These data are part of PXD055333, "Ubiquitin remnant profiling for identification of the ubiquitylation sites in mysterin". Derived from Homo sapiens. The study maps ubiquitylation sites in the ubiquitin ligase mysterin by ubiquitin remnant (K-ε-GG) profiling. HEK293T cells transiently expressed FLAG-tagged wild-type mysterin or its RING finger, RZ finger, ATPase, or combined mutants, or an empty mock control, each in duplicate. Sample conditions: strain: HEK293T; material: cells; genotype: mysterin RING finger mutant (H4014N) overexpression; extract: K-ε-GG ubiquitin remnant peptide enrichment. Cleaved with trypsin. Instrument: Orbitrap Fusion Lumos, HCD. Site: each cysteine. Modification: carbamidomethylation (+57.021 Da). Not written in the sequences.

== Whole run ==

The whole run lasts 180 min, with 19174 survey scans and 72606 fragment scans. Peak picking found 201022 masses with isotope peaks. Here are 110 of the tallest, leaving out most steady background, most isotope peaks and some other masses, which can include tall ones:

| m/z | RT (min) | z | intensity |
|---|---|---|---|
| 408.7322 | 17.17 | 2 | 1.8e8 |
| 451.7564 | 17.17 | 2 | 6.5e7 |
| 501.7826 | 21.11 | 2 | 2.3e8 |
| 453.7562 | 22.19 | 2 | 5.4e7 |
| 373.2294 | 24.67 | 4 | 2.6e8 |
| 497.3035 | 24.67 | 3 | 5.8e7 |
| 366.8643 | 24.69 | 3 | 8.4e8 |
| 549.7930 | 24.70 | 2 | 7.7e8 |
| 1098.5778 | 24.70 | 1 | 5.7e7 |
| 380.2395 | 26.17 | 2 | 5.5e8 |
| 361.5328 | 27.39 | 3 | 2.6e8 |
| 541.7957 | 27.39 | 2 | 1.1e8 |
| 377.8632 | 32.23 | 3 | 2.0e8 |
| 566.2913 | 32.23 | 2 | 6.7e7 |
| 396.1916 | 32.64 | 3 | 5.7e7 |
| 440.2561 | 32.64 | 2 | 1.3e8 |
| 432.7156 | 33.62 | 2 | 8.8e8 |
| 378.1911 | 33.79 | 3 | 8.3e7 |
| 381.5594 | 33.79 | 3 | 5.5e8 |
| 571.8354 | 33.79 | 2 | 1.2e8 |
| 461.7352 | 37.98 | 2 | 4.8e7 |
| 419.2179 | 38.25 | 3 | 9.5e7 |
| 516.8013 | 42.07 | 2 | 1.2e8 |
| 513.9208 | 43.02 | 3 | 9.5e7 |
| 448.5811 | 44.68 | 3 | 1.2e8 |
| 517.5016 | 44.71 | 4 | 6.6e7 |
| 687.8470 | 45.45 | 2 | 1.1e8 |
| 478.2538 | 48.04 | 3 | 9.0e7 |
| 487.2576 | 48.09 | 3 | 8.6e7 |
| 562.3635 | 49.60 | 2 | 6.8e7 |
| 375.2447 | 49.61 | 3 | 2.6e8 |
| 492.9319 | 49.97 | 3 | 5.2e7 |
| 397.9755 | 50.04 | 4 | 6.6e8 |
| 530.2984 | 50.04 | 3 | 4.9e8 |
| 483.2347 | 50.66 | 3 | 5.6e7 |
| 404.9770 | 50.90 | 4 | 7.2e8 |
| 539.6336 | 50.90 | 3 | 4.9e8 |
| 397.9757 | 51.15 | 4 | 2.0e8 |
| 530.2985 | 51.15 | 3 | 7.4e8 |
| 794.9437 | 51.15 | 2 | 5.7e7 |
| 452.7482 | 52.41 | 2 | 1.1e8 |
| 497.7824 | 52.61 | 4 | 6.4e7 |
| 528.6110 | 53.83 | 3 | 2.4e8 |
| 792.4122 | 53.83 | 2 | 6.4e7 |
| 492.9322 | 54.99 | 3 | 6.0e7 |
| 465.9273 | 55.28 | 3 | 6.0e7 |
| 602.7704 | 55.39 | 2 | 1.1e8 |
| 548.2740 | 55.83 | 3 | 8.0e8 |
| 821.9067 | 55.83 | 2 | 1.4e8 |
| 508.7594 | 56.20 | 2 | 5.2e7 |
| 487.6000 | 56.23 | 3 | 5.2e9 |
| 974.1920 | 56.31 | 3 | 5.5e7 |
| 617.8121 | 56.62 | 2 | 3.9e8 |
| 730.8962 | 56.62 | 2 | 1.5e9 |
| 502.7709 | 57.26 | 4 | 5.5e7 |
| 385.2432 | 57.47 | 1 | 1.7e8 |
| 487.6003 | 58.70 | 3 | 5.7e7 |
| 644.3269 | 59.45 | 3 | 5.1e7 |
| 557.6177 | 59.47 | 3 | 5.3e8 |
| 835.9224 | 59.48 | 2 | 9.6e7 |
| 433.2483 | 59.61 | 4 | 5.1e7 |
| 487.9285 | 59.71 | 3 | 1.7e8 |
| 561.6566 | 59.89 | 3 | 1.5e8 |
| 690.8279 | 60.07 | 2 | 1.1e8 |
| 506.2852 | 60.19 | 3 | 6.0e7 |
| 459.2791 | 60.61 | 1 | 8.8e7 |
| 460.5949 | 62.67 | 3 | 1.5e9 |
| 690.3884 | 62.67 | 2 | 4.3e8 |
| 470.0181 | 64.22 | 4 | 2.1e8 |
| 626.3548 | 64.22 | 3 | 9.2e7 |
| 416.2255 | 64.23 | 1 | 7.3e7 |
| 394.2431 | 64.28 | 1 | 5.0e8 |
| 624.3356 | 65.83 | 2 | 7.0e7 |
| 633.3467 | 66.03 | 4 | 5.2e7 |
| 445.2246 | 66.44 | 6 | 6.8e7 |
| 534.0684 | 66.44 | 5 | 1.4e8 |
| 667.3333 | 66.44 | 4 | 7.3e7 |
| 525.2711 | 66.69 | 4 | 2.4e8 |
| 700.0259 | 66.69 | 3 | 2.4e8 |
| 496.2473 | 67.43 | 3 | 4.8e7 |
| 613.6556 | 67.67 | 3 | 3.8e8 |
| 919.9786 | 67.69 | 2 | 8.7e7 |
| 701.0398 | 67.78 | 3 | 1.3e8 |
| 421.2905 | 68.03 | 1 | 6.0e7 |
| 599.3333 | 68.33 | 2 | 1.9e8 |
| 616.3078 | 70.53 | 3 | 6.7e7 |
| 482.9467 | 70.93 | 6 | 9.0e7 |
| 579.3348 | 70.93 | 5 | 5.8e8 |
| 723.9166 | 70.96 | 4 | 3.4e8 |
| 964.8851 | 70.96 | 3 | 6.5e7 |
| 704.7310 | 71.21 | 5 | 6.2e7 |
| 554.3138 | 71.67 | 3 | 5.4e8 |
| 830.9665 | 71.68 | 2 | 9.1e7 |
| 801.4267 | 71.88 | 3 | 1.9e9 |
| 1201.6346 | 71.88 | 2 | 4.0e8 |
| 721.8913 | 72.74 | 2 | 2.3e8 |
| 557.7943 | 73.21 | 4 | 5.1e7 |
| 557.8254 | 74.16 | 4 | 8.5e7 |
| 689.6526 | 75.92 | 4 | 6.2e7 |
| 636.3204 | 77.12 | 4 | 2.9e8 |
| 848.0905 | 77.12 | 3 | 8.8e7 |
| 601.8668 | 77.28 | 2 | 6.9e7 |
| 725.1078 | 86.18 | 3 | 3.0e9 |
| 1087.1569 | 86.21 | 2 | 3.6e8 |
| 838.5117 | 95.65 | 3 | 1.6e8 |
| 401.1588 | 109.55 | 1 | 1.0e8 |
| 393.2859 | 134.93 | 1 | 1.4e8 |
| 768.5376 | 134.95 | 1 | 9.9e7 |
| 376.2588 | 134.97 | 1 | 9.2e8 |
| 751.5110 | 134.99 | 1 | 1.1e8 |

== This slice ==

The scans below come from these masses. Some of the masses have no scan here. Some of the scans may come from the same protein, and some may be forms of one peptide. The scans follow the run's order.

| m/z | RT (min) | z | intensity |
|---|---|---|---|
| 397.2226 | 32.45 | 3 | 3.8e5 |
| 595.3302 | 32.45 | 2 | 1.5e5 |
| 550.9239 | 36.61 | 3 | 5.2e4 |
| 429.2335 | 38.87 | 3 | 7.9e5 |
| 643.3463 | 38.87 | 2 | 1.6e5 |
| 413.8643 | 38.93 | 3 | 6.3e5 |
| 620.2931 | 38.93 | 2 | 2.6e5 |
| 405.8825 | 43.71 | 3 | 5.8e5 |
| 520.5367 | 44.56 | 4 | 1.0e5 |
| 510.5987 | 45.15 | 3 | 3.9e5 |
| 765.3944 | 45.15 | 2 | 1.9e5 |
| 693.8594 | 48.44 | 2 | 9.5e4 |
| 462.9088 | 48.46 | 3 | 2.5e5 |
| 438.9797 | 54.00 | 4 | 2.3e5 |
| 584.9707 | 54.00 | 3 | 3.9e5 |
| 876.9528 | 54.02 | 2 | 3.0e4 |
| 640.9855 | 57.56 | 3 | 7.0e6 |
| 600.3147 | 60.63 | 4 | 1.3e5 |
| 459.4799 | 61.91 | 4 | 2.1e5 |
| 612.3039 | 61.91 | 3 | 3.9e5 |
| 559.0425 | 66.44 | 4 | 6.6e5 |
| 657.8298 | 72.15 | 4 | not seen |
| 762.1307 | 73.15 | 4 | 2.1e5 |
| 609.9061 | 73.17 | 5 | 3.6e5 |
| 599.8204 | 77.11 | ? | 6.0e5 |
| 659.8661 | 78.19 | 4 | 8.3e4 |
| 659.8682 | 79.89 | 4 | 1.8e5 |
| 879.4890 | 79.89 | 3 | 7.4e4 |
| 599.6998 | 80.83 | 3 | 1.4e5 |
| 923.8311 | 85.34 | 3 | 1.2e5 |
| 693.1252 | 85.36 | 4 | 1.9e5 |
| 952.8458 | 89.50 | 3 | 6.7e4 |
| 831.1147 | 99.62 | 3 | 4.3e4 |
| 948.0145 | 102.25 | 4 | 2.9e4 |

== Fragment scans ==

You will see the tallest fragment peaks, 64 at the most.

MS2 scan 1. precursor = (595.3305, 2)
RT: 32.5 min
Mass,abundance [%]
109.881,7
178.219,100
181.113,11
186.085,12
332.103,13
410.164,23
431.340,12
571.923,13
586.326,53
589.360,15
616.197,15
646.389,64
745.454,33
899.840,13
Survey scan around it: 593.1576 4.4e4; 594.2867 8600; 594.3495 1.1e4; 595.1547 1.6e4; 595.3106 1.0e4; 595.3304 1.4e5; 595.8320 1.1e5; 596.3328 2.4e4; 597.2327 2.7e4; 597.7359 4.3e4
Hits:
* QGSATVGLK[GG]SK: 85%
* QGSATVGLKSK[GG]: 5%
Too few site-determining ions to place the modification firmly.
Source protein: Proteasome subunit alpha type-1 (PSMA1, P25786)
Matched peaks under the best match:
- 186.09: b2
- 586.33: parent-H2O++
- 589.36: y4
- 646.39: y5
- 745.45: y6

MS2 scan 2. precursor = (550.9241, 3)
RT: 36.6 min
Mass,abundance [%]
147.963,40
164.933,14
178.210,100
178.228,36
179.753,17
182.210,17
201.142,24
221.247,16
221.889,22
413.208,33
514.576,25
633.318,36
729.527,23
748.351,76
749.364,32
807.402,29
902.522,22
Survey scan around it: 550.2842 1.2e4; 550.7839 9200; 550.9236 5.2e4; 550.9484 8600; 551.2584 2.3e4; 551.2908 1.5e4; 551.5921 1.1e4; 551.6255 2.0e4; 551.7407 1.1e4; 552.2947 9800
Hits:
* K[GG]ADATSSQDSELER: 60%
Source protein: Protein phosphatase EYA3 (EYA3, Q99504), if the peptide is right
Matched peaks:
- 633.32: y5
- 748.35: y6

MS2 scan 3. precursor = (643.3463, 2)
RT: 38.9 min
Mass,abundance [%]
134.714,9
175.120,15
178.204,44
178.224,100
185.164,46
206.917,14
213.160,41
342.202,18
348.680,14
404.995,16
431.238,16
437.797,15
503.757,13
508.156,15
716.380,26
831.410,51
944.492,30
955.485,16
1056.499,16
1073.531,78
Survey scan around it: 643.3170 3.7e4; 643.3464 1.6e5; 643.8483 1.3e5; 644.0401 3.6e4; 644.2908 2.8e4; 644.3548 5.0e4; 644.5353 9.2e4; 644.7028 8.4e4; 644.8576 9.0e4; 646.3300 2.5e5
Hits:
* LVEIDNGK[GG]QR: 99%
Source protein: Prelamin-A/C (LMNA, P02545)
Matched peaks:
- 175.12: y1
- 185.16: a2
- 213.16: b2
- 342.20: b3
- 716.38: y5
- 831.41: y6
- 944.49: y7
- 1056.50: y8-NH3
- 1073.53: y8

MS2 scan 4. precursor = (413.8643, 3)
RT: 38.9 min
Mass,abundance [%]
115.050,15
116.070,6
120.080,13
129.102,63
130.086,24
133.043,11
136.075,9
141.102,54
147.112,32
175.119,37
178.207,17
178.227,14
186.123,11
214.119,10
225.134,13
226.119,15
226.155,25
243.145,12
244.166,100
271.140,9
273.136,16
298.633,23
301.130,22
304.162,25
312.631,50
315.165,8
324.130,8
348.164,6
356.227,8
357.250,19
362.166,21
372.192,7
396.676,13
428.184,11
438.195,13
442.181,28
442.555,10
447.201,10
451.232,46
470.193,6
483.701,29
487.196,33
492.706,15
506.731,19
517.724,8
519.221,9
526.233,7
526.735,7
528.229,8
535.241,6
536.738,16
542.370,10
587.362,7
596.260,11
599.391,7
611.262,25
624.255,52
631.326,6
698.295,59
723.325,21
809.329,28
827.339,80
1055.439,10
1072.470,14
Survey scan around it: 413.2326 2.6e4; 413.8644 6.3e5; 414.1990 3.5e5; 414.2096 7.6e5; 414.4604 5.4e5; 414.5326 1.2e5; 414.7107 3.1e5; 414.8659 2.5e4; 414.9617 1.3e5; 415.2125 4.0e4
Hits:
* IGK[GG]ESCFER: 99%
Source protein: Protein phosphatase EYA3 (EYA3, Q99504) (or a close relative)
Matched peaks:
- 120.08: F immonium
- 133.04: C(cam) immonium
- 175.12: y1
- 226.12: y3++
- 304.16: y2
- 315.17: b5++
- 451.23: y3
- 526.23: y7-H2O++
- 526.74: y7-NH3++
- 535.24: y7++
- 611.26: y4
- 698.30: y5
- 809.33: y6-H2O
- 827.34: y6

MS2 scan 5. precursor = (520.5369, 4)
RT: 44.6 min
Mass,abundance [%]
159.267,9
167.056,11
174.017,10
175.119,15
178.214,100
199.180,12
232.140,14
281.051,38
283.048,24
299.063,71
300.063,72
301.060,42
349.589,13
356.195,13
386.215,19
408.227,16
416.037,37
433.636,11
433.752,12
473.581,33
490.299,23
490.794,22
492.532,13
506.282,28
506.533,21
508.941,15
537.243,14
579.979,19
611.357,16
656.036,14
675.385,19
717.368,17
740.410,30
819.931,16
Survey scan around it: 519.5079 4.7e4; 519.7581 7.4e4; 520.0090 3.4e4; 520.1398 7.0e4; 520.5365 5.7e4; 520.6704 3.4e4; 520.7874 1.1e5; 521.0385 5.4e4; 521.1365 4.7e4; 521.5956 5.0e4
Hits:
* K[GG]VVCEQK[GG]LRPNIPNR: 90%
Source protein: TGF-beta receptor type-1 (TGFBR1, P36897)
Matched peaks:
- 175.12: y1
- 386.22: y3
- 433.75: y7++
- 490.30: y8++
- 579.98: y13+++
- 611.36: y9++
- 675.39: y10++
- 819.93: y12++

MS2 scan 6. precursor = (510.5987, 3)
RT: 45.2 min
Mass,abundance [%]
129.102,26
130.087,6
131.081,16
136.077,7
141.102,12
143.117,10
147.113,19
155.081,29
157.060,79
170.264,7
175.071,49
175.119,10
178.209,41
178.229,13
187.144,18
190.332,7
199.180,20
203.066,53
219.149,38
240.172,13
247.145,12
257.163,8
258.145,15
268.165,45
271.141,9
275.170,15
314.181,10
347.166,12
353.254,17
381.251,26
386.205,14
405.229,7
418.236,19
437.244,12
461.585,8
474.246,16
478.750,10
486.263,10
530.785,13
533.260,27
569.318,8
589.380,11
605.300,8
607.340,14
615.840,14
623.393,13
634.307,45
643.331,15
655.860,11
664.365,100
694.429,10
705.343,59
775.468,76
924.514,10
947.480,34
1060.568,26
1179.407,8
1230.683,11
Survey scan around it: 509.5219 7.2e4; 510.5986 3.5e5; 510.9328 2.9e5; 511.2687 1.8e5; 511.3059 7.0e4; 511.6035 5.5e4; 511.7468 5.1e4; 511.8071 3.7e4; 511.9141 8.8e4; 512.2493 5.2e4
Hits:
* SDPGIIK[GG]ATEEQK: 99%
Source protein: Palmitoyltransferase ZDHHC17 (ZDHHC17, Q8IUH5)
Matched peaks:
- 129.10: y1-H2O
- 130.09: y1-NH3
- 147.11: y1
- 155.08: int(PG)
- 175.07: a2
- 203.07: b2
- 257.16: y2-H2O
- 258.15: y2-NH3
- 268.17: int(PGI)
- 275.17: y2
- 314.18: int(K[GG]A)
- 381.25: int(PGII)
- 386.21: y3-H2O
- 474.25: y7++
- 530.79: y8++
- 533.26: y4
- 615.84: y10++
- 623.39: int(PGIIK[GG])
- 634.31: y5
- 655.86: y11-NH3++
- 664.37: y11++
- 694.43: int(PGIIK[GG]A)
- 705.34: y6
- 947.48: y7
- 1060.57: y8
- 1230.68: y10

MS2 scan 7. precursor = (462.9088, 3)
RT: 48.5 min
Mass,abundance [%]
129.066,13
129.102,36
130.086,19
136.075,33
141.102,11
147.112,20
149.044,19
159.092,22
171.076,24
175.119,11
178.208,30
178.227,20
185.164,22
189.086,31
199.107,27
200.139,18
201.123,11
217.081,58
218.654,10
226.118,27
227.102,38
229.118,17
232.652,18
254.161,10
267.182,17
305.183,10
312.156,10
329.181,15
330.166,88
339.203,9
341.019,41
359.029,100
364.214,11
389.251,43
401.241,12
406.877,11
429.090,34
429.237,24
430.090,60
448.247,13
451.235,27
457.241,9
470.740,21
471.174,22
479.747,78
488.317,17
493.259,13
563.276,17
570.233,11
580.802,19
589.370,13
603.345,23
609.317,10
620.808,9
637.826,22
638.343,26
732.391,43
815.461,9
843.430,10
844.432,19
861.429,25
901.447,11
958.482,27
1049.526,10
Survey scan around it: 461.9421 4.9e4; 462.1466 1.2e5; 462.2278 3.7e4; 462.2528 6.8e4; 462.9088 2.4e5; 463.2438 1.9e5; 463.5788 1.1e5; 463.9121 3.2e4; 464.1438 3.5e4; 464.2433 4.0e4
Hits:
* TDLVPEEDVK[GG]K: 99%
Source protein: Zinc-regulated GTPase metalloprotein activator 1A (ZNG1A, Q9BRT8) (or a close relative)
Matched peaks:
- 129.10: y1-H2O
- 130.09: y1-NH3
- 147.11: y1
- 189.09: a2
- 217.08: b2
- 312.16: b3-H2O
- 330.17: b3
- 389.25: y2
- 401.24: a4
- 429.24: b4
- 457.24: parent-NH3+++
- 470.74: y7-H2O++
- 471.17: int(PEED)
- 479.75: y7++
- 488.32: y3
- 603.35: y4
- 620.81: b10++
- 732.39: y5
- 843.43: y6-H2O
- 861.43: y6
- 958.48: y7

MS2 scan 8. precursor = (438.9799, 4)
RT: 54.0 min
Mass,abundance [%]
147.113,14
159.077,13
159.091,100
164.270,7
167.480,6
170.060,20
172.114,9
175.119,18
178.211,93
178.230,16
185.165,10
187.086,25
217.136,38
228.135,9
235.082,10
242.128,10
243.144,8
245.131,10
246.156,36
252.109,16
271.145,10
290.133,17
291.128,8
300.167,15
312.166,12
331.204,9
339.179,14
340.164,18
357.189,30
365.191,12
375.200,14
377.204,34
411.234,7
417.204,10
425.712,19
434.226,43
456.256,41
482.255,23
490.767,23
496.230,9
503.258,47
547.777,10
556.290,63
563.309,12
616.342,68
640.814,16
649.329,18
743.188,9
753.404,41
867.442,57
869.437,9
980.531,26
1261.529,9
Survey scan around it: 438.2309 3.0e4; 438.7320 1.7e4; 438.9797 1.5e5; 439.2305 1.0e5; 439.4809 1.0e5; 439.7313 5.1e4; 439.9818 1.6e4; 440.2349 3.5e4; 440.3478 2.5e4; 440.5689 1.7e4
Hits:
* K[GG]NVWMINHLQEAR: 99%
Source protein: Palmitoyltransferase ZDHHC17 (ZDHHC17, Q8IUH5)
Matched peaks:
- 159.09: W immonium
- 175.12: y1
- 217.14: int(MI-CO)
- 228.14: int(IN)
- 245.13: int(MI)
- 246.16: y2
- 252.11: int(NH)
- 300.17: y5-NH3++
- 339.18: b2-H2O
- 340.16: b2-NH3
- 357.19: b2
- 365.19: int(INH)
- 375.20: y3
- 377.20: y6++
- 425.71: y7-NH3++
- 434.23: y7++
- 456.26: b3
- 482.26: y8-NH3++
- 490.77: y8++
- 503.26: y4
- 547.78: y9-NH3++
- 556.29: y9++
- 616.34: y5
- 640.81: y10-NH3++
- 649.33: y10++
- 753.40: y6
- 867.44: y7
- 869.44: b6-NH3
- 980.53: y8

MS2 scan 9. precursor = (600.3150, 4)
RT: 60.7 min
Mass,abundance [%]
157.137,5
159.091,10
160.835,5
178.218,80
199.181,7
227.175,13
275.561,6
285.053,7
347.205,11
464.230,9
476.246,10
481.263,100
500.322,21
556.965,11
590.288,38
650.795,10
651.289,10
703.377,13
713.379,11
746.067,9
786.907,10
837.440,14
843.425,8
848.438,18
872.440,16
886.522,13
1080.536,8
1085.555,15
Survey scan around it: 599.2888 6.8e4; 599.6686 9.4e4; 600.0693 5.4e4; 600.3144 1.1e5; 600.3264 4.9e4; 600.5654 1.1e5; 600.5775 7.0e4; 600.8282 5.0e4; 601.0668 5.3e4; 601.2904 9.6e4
Hits:
* YGLK[GG]HLTEEKPDGLINEATR: 80%
* YGLKHLTEEK[GG]PDGLINEATR: 10%
Too few site-determining ions to place the modification firmly.
Source protein: Zinc-regulated GTPase metalloprotein activator 1A (ZNG1A, Q9BRT8) (or a close relative)
Matched peaks under the best match:
- 347.21: y3
- 476.25: y4
- 590.29: y5
- 703.38: y6
- 713.38: b5
- 786.91: y14++
- 843.43: y15++
- 848.44: b14++
- 1085.56: y10

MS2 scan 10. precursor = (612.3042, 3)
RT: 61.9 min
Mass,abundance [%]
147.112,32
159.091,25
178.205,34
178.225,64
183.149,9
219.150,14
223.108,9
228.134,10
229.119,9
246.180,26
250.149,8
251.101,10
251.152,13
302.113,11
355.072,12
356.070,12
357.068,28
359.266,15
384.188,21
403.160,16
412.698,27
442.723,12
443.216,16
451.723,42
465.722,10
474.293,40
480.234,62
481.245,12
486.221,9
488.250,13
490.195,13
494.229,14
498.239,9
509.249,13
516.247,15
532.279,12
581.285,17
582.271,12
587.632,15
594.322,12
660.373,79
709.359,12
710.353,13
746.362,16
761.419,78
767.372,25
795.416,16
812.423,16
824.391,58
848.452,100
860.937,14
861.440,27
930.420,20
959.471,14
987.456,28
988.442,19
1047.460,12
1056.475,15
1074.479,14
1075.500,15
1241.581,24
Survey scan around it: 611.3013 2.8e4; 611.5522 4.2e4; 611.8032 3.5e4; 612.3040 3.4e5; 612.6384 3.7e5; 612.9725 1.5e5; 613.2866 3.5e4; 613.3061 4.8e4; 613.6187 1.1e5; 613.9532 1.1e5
Hits:
* K[GG]THIDDYSTWDIVK: 99%
Source protein: Palmitoyltransferase ZDHHC17 (ZDHHC17, Q8IUH5)
Matched peaks:
- 147.11: y1
- 159.09: W immonium
- 223.11: int(YS-CO)
- 229.12: int(ID)
- 246.18: y2
- 251.10: int(YS)
- 251.15: int(HI)
- 302.11: int(WD)
- 359.27: y3
- 403.16: int(TWD)
- 412.70: b6++
- 474.29: y4
- 481.25: b3
- 490.20: int(STWD)
- 494.23: b7++
- 516.25: int(TWDI)
- 660.37: y5
- 709.36: b5
- 746.36: y12++
- 761.42: y6
- 824.39: b6
- 848.45: y7
- 987.46: b7
- 1056.48: b8-H2O
- 1074.48: b8
- 1241.58: y10

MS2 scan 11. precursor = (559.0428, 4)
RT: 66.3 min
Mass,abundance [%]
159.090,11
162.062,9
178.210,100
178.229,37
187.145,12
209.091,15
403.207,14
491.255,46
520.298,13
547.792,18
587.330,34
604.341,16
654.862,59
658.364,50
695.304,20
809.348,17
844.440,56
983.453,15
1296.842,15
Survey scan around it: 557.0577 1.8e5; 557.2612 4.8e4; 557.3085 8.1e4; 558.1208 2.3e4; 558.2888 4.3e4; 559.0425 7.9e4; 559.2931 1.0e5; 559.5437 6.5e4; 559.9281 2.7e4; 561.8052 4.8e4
Hits:
* QPDK[GG]ENVTLLHWAAINNR: 90%
Source protein: Palmitoyltransferase ZDHHC17 (ZDHHC17, Q8IUH5)
Matched peaks:
- 159.09: W immonium
- 209.09: b2-NH3
- 403.21: y3
- 491.26: y8++
- 547.79: y9++
- 587.33: y5
- 604.34: y10++
- 654.86: y11++
- 658.36: y6
- 695.30: b5-NH3
- 809.35: b6-NH3
- 844.44: y7

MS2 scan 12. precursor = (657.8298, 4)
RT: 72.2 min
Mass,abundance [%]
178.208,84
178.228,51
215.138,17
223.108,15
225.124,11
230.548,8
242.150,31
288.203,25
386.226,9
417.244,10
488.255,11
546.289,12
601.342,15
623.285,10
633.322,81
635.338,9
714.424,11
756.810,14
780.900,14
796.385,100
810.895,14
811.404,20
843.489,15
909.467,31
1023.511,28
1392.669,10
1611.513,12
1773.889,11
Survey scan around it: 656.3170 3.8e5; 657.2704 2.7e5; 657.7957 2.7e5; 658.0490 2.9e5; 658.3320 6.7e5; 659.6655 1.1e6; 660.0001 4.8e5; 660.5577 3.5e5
Hits:
* LQTMKEELDFQK[GG]NIYSEELR: 65%
* LQTMK[GG]EELDFQKNIYSEELR: 25%
Too few site-determining ions to place the modification firmly.
Source protein: Prelamin-A/C (LMNA, P02545)
Matched peaks under the best match:
- 225.12: b2-NH3
- 242.15: b2
- 288.20: y2
- 417.24: y3
- 546.29: y4
- 633.32: y5
- 796.39: y6
- 909.47: y7
- 1023.51: y8

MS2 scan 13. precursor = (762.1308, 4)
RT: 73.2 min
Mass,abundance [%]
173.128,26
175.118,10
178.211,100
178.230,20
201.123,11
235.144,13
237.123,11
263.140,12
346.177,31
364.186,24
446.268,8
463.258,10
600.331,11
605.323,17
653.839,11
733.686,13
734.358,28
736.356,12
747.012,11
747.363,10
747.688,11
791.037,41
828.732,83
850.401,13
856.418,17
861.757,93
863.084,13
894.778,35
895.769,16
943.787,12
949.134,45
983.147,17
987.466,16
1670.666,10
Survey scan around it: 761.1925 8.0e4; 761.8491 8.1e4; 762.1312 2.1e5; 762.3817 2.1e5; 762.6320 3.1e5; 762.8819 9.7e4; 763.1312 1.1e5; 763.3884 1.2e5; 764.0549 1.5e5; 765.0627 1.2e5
Hits:
* VTYVVIGDGRDEEIAAK[GG]QHNMPFWR: 99%
Source protein: Protein phosphatase EYA3 (EYA3, Q99504)
Matched peaks:
- 173.13: a2
- 175.12: y1
- 201.12: b2
- 235.14: int(YV-CO)
- 263.14: int(YV)
- 346.18: b3-H2O
- 364.19: b3
- 463.26: b4
- 605.32: y4
- 733.69: y17+++
- 736.36: y5
- 791.04: y19+++
- 828.73: y20+++
- 850.40: y6
- 861.76: y21+++
- 894.78: y22+++
- 895.77: b23+++
- 949.13: y23+++
- 987.47: y7

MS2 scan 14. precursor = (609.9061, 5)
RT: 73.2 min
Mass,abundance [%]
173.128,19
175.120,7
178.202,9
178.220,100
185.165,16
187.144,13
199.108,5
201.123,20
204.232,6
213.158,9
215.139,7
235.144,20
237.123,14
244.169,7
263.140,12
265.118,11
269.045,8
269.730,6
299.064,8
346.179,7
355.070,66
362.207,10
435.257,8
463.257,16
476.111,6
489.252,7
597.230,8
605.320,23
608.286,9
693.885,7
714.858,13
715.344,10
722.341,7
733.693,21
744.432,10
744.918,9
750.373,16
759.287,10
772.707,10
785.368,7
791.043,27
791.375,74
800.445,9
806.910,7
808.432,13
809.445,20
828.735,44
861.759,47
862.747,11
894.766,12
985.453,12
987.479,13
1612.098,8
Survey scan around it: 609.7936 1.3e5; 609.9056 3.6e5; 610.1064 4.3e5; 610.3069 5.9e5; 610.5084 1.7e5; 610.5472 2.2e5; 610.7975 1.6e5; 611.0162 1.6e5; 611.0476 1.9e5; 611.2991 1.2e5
Same neutral mass as scan 13, at another charge and at about the same time. The peaks in common include that scan's b4, y1, y4, y7, y17+++, y19+++, y20+++ and y21+++.
Hits:
* VTYVVIGDGRDEEIAAK[GG]QHNMPFWR: 99%
Source protein: Protein phosphatase EYA3 (EYA3, Q99504)
Matched peaks:
- 173.13: a2
- 175.12: y1
- 201.12: b2
- 346.18: b3-H2O
- 362.21: int(YVV)
- 463.26: b4
- 605.32: y4
- 714.86: y10++
- 733.69: y17+++
- 750.37: y11++
- 791.04: y19+++
- 791.38: y19+++ isotope
- 806.91: y12++
- 828.74: y20+++
- 861.76: y21+++
- 987.48: y7

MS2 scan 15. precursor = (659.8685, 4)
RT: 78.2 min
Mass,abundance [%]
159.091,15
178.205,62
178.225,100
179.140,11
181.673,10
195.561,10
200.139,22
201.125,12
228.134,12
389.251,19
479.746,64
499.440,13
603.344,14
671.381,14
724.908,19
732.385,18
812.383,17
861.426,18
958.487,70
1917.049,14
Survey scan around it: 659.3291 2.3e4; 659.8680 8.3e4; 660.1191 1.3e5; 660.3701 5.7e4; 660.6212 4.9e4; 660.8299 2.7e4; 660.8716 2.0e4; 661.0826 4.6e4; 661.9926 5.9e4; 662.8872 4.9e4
Relative to scan 7, the neutral mass is about 1249.74 Da heavier. The peaks in common include that scan's y2, y4, y5, y6, y7 and y7++.
Hits:
* QVALADAILINKTDLVPEEDVK[GG]K: 85%
* QVALADAILINKTDLVPEEDVKK[GG]: 5%
Too few site-determining ions to place the modification firmly.
Source protein: Zinc-regulated GTPase metalloprotein activator 1A (ZNG1A, Q9BRT8) (or a close relative)
Matched peaks under the best match:
- 200.14: a2
- 228.13: b2
- 389.25: y2
- 479.75: y7++
- 603.34: y4
- 724.91: b14-H2O++
- 732.39: y5
- 812.38: int(PEEDVK[GG])
- 861.43: y6
- 958.49: y7

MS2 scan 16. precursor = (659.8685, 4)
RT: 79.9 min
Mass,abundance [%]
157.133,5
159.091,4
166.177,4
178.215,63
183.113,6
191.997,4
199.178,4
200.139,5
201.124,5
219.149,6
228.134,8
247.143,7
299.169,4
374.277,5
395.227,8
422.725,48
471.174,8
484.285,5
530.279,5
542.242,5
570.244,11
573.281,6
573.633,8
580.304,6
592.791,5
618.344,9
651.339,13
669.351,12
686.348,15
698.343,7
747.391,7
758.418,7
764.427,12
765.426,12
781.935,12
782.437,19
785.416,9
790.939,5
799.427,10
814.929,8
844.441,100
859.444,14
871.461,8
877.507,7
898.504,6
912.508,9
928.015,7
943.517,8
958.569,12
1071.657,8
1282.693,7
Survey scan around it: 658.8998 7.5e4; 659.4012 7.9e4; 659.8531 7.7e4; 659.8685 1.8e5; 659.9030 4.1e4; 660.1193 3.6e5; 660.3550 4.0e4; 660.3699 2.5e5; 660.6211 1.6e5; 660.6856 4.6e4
Hits:
* QVALADAILINK[GG]TDLVPEEDVKK: 99%
Source protein: Zinc-regulated GTPase metalloprotein activator 1A (ZNG1A, Q9BRT8) (or a close relative)
Matched peaks:
- 200.14: a2
- 228.13: b2
- 299.17: b3
- 374.28: y3
- 395.23: b4-NH3
- 422.73: y7++
- 471.17: int(PEED)
- 570.24: int(PEEDV)
- 580.30: b6-H2O
- 618.34: y5
- 651.34: b7-H2O
- 669.35: b7
- 747.39: y6
- 764.43: b8-H2O
- 765.43: b8-NH3
- 781.94: b14-H2O++
- 782.44: b8
- 790.94: b14++
- 814.93: y13++
- 844.44: y7
- 871.46: y14++
- 877.51: b9-H2O
- 928.02: y15++
- 943.52: y8

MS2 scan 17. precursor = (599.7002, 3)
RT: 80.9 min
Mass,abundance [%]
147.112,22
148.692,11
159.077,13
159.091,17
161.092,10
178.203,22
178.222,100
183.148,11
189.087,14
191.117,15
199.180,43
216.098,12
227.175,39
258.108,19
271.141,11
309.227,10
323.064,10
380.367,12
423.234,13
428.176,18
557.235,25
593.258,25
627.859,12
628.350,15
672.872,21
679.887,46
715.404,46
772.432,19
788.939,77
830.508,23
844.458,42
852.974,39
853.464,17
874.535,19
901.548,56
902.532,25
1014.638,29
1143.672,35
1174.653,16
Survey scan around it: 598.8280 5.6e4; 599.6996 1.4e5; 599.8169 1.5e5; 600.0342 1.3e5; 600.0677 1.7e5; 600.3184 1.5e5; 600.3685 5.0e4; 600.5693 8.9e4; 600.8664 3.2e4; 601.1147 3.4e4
Hits:
* ILLLGLDNAGK[GG]TTLLK: 55%
* ILLLGLDNAGKTTLLK[GG]: 35%
Too few site-determining ions to place the modification firmly.
Source protein: ADP-ribosylation factor-like protein 3 (ARL3, P36405)
Matched peaks under the best match:
- 147.11: y1
- 199.18: a2
- 227.18: b2
- 672.87: y12++
- 874.54: y7
- 1174.65: y10

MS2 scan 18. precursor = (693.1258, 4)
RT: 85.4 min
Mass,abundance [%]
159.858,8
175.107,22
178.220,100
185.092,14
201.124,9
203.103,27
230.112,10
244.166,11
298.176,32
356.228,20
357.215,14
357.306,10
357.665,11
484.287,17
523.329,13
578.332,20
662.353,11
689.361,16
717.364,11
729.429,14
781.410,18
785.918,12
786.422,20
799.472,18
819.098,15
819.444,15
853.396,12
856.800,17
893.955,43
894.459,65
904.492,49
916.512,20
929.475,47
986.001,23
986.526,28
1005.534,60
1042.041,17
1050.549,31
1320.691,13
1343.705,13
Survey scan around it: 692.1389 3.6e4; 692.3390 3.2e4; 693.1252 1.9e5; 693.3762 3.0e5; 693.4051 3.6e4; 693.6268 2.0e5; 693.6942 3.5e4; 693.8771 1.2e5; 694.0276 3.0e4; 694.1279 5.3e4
Hits:
* TTLLK[GG]QLASEDISHITPTQGFNIK: 90%
Source protein: ADP-ribosylation factor-like protein 3 (ARL3, P36405)
Matched peaks:
- 175.11: a2
- 185.09: b2-H2O
- 201.12: int(IS)
- 203.10: b2
- 230.11: int(TQ)
- 298.18: b3-H2O
- 356.23: y3-H2O
- 357.22: y3-NH3
- 484.29: int(LK[GG]Q)
- 578.33: y5
- 689.36: y6-NH3
- 785.92: y14++
- 786.42: y14++ isotope
- 799.47: b6
- 893.96: y16++
- 894.46: y16++ isotope
- 904.49: y8
- 929.48: y17++
- 1005.53: y9

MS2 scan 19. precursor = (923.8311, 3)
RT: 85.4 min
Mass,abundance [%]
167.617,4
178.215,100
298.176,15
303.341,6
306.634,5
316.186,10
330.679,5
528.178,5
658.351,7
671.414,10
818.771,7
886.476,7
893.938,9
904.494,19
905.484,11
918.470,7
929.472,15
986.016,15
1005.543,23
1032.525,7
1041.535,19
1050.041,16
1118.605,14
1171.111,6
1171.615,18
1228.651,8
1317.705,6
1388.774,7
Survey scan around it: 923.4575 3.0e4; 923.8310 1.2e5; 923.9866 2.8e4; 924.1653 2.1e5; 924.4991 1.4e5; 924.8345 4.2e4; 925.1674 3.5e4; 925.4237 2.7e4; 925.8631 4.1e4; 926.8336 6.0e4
The same neutral mass as scan 18, in a different charge state and at about the same time. Shared peaks include that scan's y8, y9, y16++ and y17++.
Hits:
* TTLLK[GG]QLASEDISHITPTQGFNIK: 90%
Source protein: ADP-ribosylation factor-like protein 3 (ARL3, P36405)
Matched peaks:
- 298.18: b3-H2O
- 316.19: b3
- 671.41: b5
- 818.77: y21+++
- 886.48: y8-H2O
- 893.94: y16++
- 904.49: y8
- 929.47: y17++
- 986.02: y18++
- 1005.54: y9
- 1041.54: y19-NH3++
- 1050.04: y19++
- 1118.61: y10
- 1171.11: y20++

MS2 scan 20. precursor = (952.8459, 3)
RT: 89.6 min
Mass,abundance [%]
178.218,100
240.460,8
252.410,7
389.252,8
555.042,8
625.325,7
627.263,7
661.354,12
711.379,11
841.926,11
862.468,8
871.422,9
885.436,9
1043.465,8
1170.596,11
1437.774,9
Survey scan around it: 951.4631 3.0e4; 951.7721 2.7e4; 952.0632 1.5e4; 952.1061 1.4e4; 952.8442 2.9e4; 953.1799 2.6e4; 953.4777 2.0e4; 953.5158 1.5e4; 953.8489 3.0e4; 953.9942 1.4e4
Hits:
* SRVDLSNVLDLHAFDSLSGISLQK[GG]K: 55%
* SRVDLSNVLDLHAFDSLSGISLQKK[GG]: 5%
Too few site-determining ions to place the modification firmly.
Source protein: Zinc-regulated GTPase metalloprotein activator 1A (ZNG1A, Q9BRT8) (or a close relative), if the peptide is right
Matched peaks under the best match:
- 389.25: y2
- 841.93: b15++
- 885.44: b16++
- 1170.60: b22++

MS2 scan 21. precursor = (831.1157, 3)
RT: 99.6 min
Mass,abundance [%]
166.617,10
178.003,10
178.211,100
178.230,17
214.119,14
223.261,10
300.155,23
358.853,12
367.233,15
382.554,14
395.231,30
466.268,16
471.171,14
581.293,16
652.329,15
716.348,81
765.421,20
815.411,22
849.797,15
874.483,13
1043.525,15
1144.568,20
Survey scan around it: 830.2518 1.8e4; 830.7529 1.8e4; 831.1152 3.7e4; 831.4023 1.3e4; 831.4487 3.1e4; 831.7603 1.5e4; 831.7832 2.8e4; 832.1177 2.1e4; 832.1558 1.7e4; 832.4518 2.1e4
Hits:
* [Gln->pyro-Glu]-QVALADAILINK[GG]TDLVPEEDVK: 90%
Source protein: Zinc-regulated GTPase metalloprotein activator 1A (ZNG1A, Q9BRT8) (or a close relative)
Matched peaks:
- 300.16: int(LAD)
- 367.23: a4
- 395.23: b4
- 466.27: b5
- 471.17: int(PEED)
- 581.29: b6
- 652.33: b7
- 716.35: y6
- 765.42: b8
- 815.41: y7
- 1043.53: y9
- 1144.57: y10

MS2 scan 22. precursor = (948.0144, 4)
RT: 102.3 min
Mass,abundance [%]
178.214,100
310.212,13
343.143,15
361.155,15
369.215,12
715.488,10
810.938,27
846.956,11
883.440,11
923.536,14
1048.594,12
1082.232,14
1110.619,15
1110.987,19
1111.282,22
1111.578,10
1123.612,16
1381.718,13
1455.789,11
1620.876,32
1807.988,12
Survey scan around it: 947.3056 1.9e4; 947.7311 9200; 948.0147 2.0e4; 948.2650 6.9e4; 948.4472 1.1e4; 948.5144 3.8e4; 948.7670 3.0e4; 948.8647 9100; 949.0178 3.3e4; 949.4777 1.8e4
Hits:
* LSCVPVLIFANK[GG]QDLLTAAPASEIAEGLNLHTIR: 60%
Source protein: ADP-ribosylation factor-like protein 3 (ARL3, P36405), if the peptide is right
Matched peaks:
- 310.21: int(PVL)
- 343.14: b3-H2O
- 361.16: b3
- 810.94: y15++
- 923.54: y8
- 1110.62: y30+++
- 1123.61: y10
- 1620.88: y15
- 1807.99: b33++

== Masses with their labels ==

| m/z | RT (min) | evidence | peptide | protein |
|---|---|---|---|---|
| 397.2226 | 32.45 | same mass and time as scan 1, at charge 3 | QGSATVGLK[GG]SK (site uncertain) | PSMA1 |
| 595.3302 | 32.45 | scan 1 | QGSATVGLK[GG]SK (site uncertain) | PSMA1 |
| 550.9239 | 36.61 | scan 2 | K[GG]ADATSSQDSELER (uncertain) | EYA3, if the peptide is right |
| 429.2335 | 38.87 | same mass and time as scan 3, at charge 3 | LVEIDNGK[GG]QR | LMNA |
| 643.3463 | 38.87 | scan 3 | LVEIDNGK[GG]QR | LMNA |
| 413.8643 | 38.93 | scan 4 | IGK[GG]ESCFER | EYA3 (or a close relative) |
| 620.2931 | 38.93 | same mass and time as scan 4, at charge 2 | IGK[GG]ESCFER | EYA3 (or a close relative) |
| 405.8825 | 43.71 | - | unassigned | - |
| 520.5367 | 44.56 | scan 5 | K[GG]VVCEQK[GG]LRPNIPNR | TGFBR1 |
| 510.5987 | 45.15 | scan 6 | SDPGIIK[GG]ATEEQK | ZDHHC17 |
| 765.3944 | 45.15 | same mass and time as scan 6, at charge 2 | SDPGIIK[GG]ATEEQK | ZDHHC17 |
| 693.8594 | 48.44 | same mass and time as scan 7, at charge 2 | TDLVPEEDVK[GG]K | ZNG1A (or a close relative) |
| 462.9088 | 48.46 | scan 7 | TDLVPEEDVK[GG]K | ZNG1A (or a close relative) |
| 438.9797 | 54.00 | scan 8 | K[GG]NVWMINHLQEAR | ZDHHC17 |
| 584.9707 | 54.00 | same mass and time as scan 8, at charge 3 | K[GG]NVWMINHLQEAR | ZDHHC17 |
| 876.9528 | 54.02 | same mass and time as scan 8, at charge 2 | K[GG]NVWMINHLQEAR | ZDHHC17 |
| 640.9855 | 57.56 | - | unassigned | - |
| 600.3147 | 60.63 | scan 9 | YGLK[GG]HLTEEKPDGLINEATR (site uncertain) | ZNG1A (or a close relative) |
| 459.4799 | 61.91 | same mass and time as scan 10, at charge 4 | K[GG]THIDDYSTWDIVK | ZDHHC17 |
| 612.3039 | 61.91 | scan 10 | K[GG]THIDDYSTWDIVK | ZDHHC17 |
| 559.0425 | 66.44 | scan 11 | QPDK[GG]ENVTLLHWAAINNR | ZDHHC17 |
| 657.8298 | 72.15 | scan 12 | LQTMKEELDFQK[GG]NIYSEELR (site uncertain) | LMNA |
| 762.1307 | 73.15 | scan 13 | VTYVVIGDGRDEEIAAK[GG]QHNMPFWR | EYA3 |
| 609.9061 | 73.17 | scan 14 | VTYVVIGDGRDEEIAAK[GG]QHNMPFWR | EYA3 |
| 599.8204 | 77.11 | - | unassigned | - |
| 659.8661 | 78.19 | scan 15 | QVALADAILINKTDLVPEEDVK[GG]K (site uncertain) | ZNG1A (or a close relative) |
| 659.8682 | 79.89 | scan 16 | QVALADAILINK[GG]TDLVPEEDVKK | ZNG1A (or a close relative) |
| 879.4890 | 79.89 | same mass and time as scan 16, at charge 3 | QVALADAILINK[GG]TDLVPEEDVKK | ZNG1A (or a close relative) |
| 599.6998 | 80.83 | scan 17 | ILLLGLDNAGK[GG]TTLLK (site uncertain) | ARL3 |
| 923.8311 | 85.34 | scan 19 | TTLLK[GG]QLASEDISHITPTQGFNIK | ARL3 |
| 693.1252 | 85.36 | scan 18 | TTLLK[GG]QLASEDISHITPTQGFNIK | ARL3 |
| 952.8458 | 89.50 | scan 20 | SRVDLSNVLDLHAFDSLSGISLQK[GG]K (uncertain) | ZNG1A (or a close relative), if the peptide is right |
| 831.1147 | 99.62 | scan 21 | [Gln->pyro-Glu]-QVALADAILINK[GG]TDLVPEEDVK | ZNG1A (or a close relative) |
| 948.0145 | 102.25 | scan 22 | LSCVPVLIFANK[GG]QDLLTAAPASEIAEGLNLHTIR (uncertain) | ARL3, if the peptide is right |

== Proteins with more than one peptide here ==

- Scans 3 and 12: 2 peptides of Prelamin-A/C (LMNA, P02545). These scans cover residues 197-216 and 226-235 of its 664 residues.
- Scans 4, 13 and 14: 2 peptides of Protein phosphatase EYA3 (EYA3, Q99504). These scans cover residues 513-521 and 530-554 of its 573 residues. 1 of the peptides could also come from a close relative. Scan 2 may belong here too.
- Scans 6, 8, 10 and 11: 4 peptides of Palmitoyltransferase ZDHHC17 (ZDHHC17, Q8IUH5). These scans cover residues 50-63, 85-102, 269-281 and 408-420 of its 632 residues.
- Scans 7, 9, 15, 16 and 21: 4 peptides of Zinc-regulated GTPase metalloprotein activator 1A (ZNG1A, Q9BRT8). These scans cover residues 173-215 of its 395 residues. Each could also come from a close relative. Scan 20 may belong here too.
- Scans 17, 18 and 19: 2 peptides of ADP-ribosylation factor-like protein 3 (ARL3, P36405). These scans cover residues 20-54 of its 182 residues. Scan 22 may belong here too.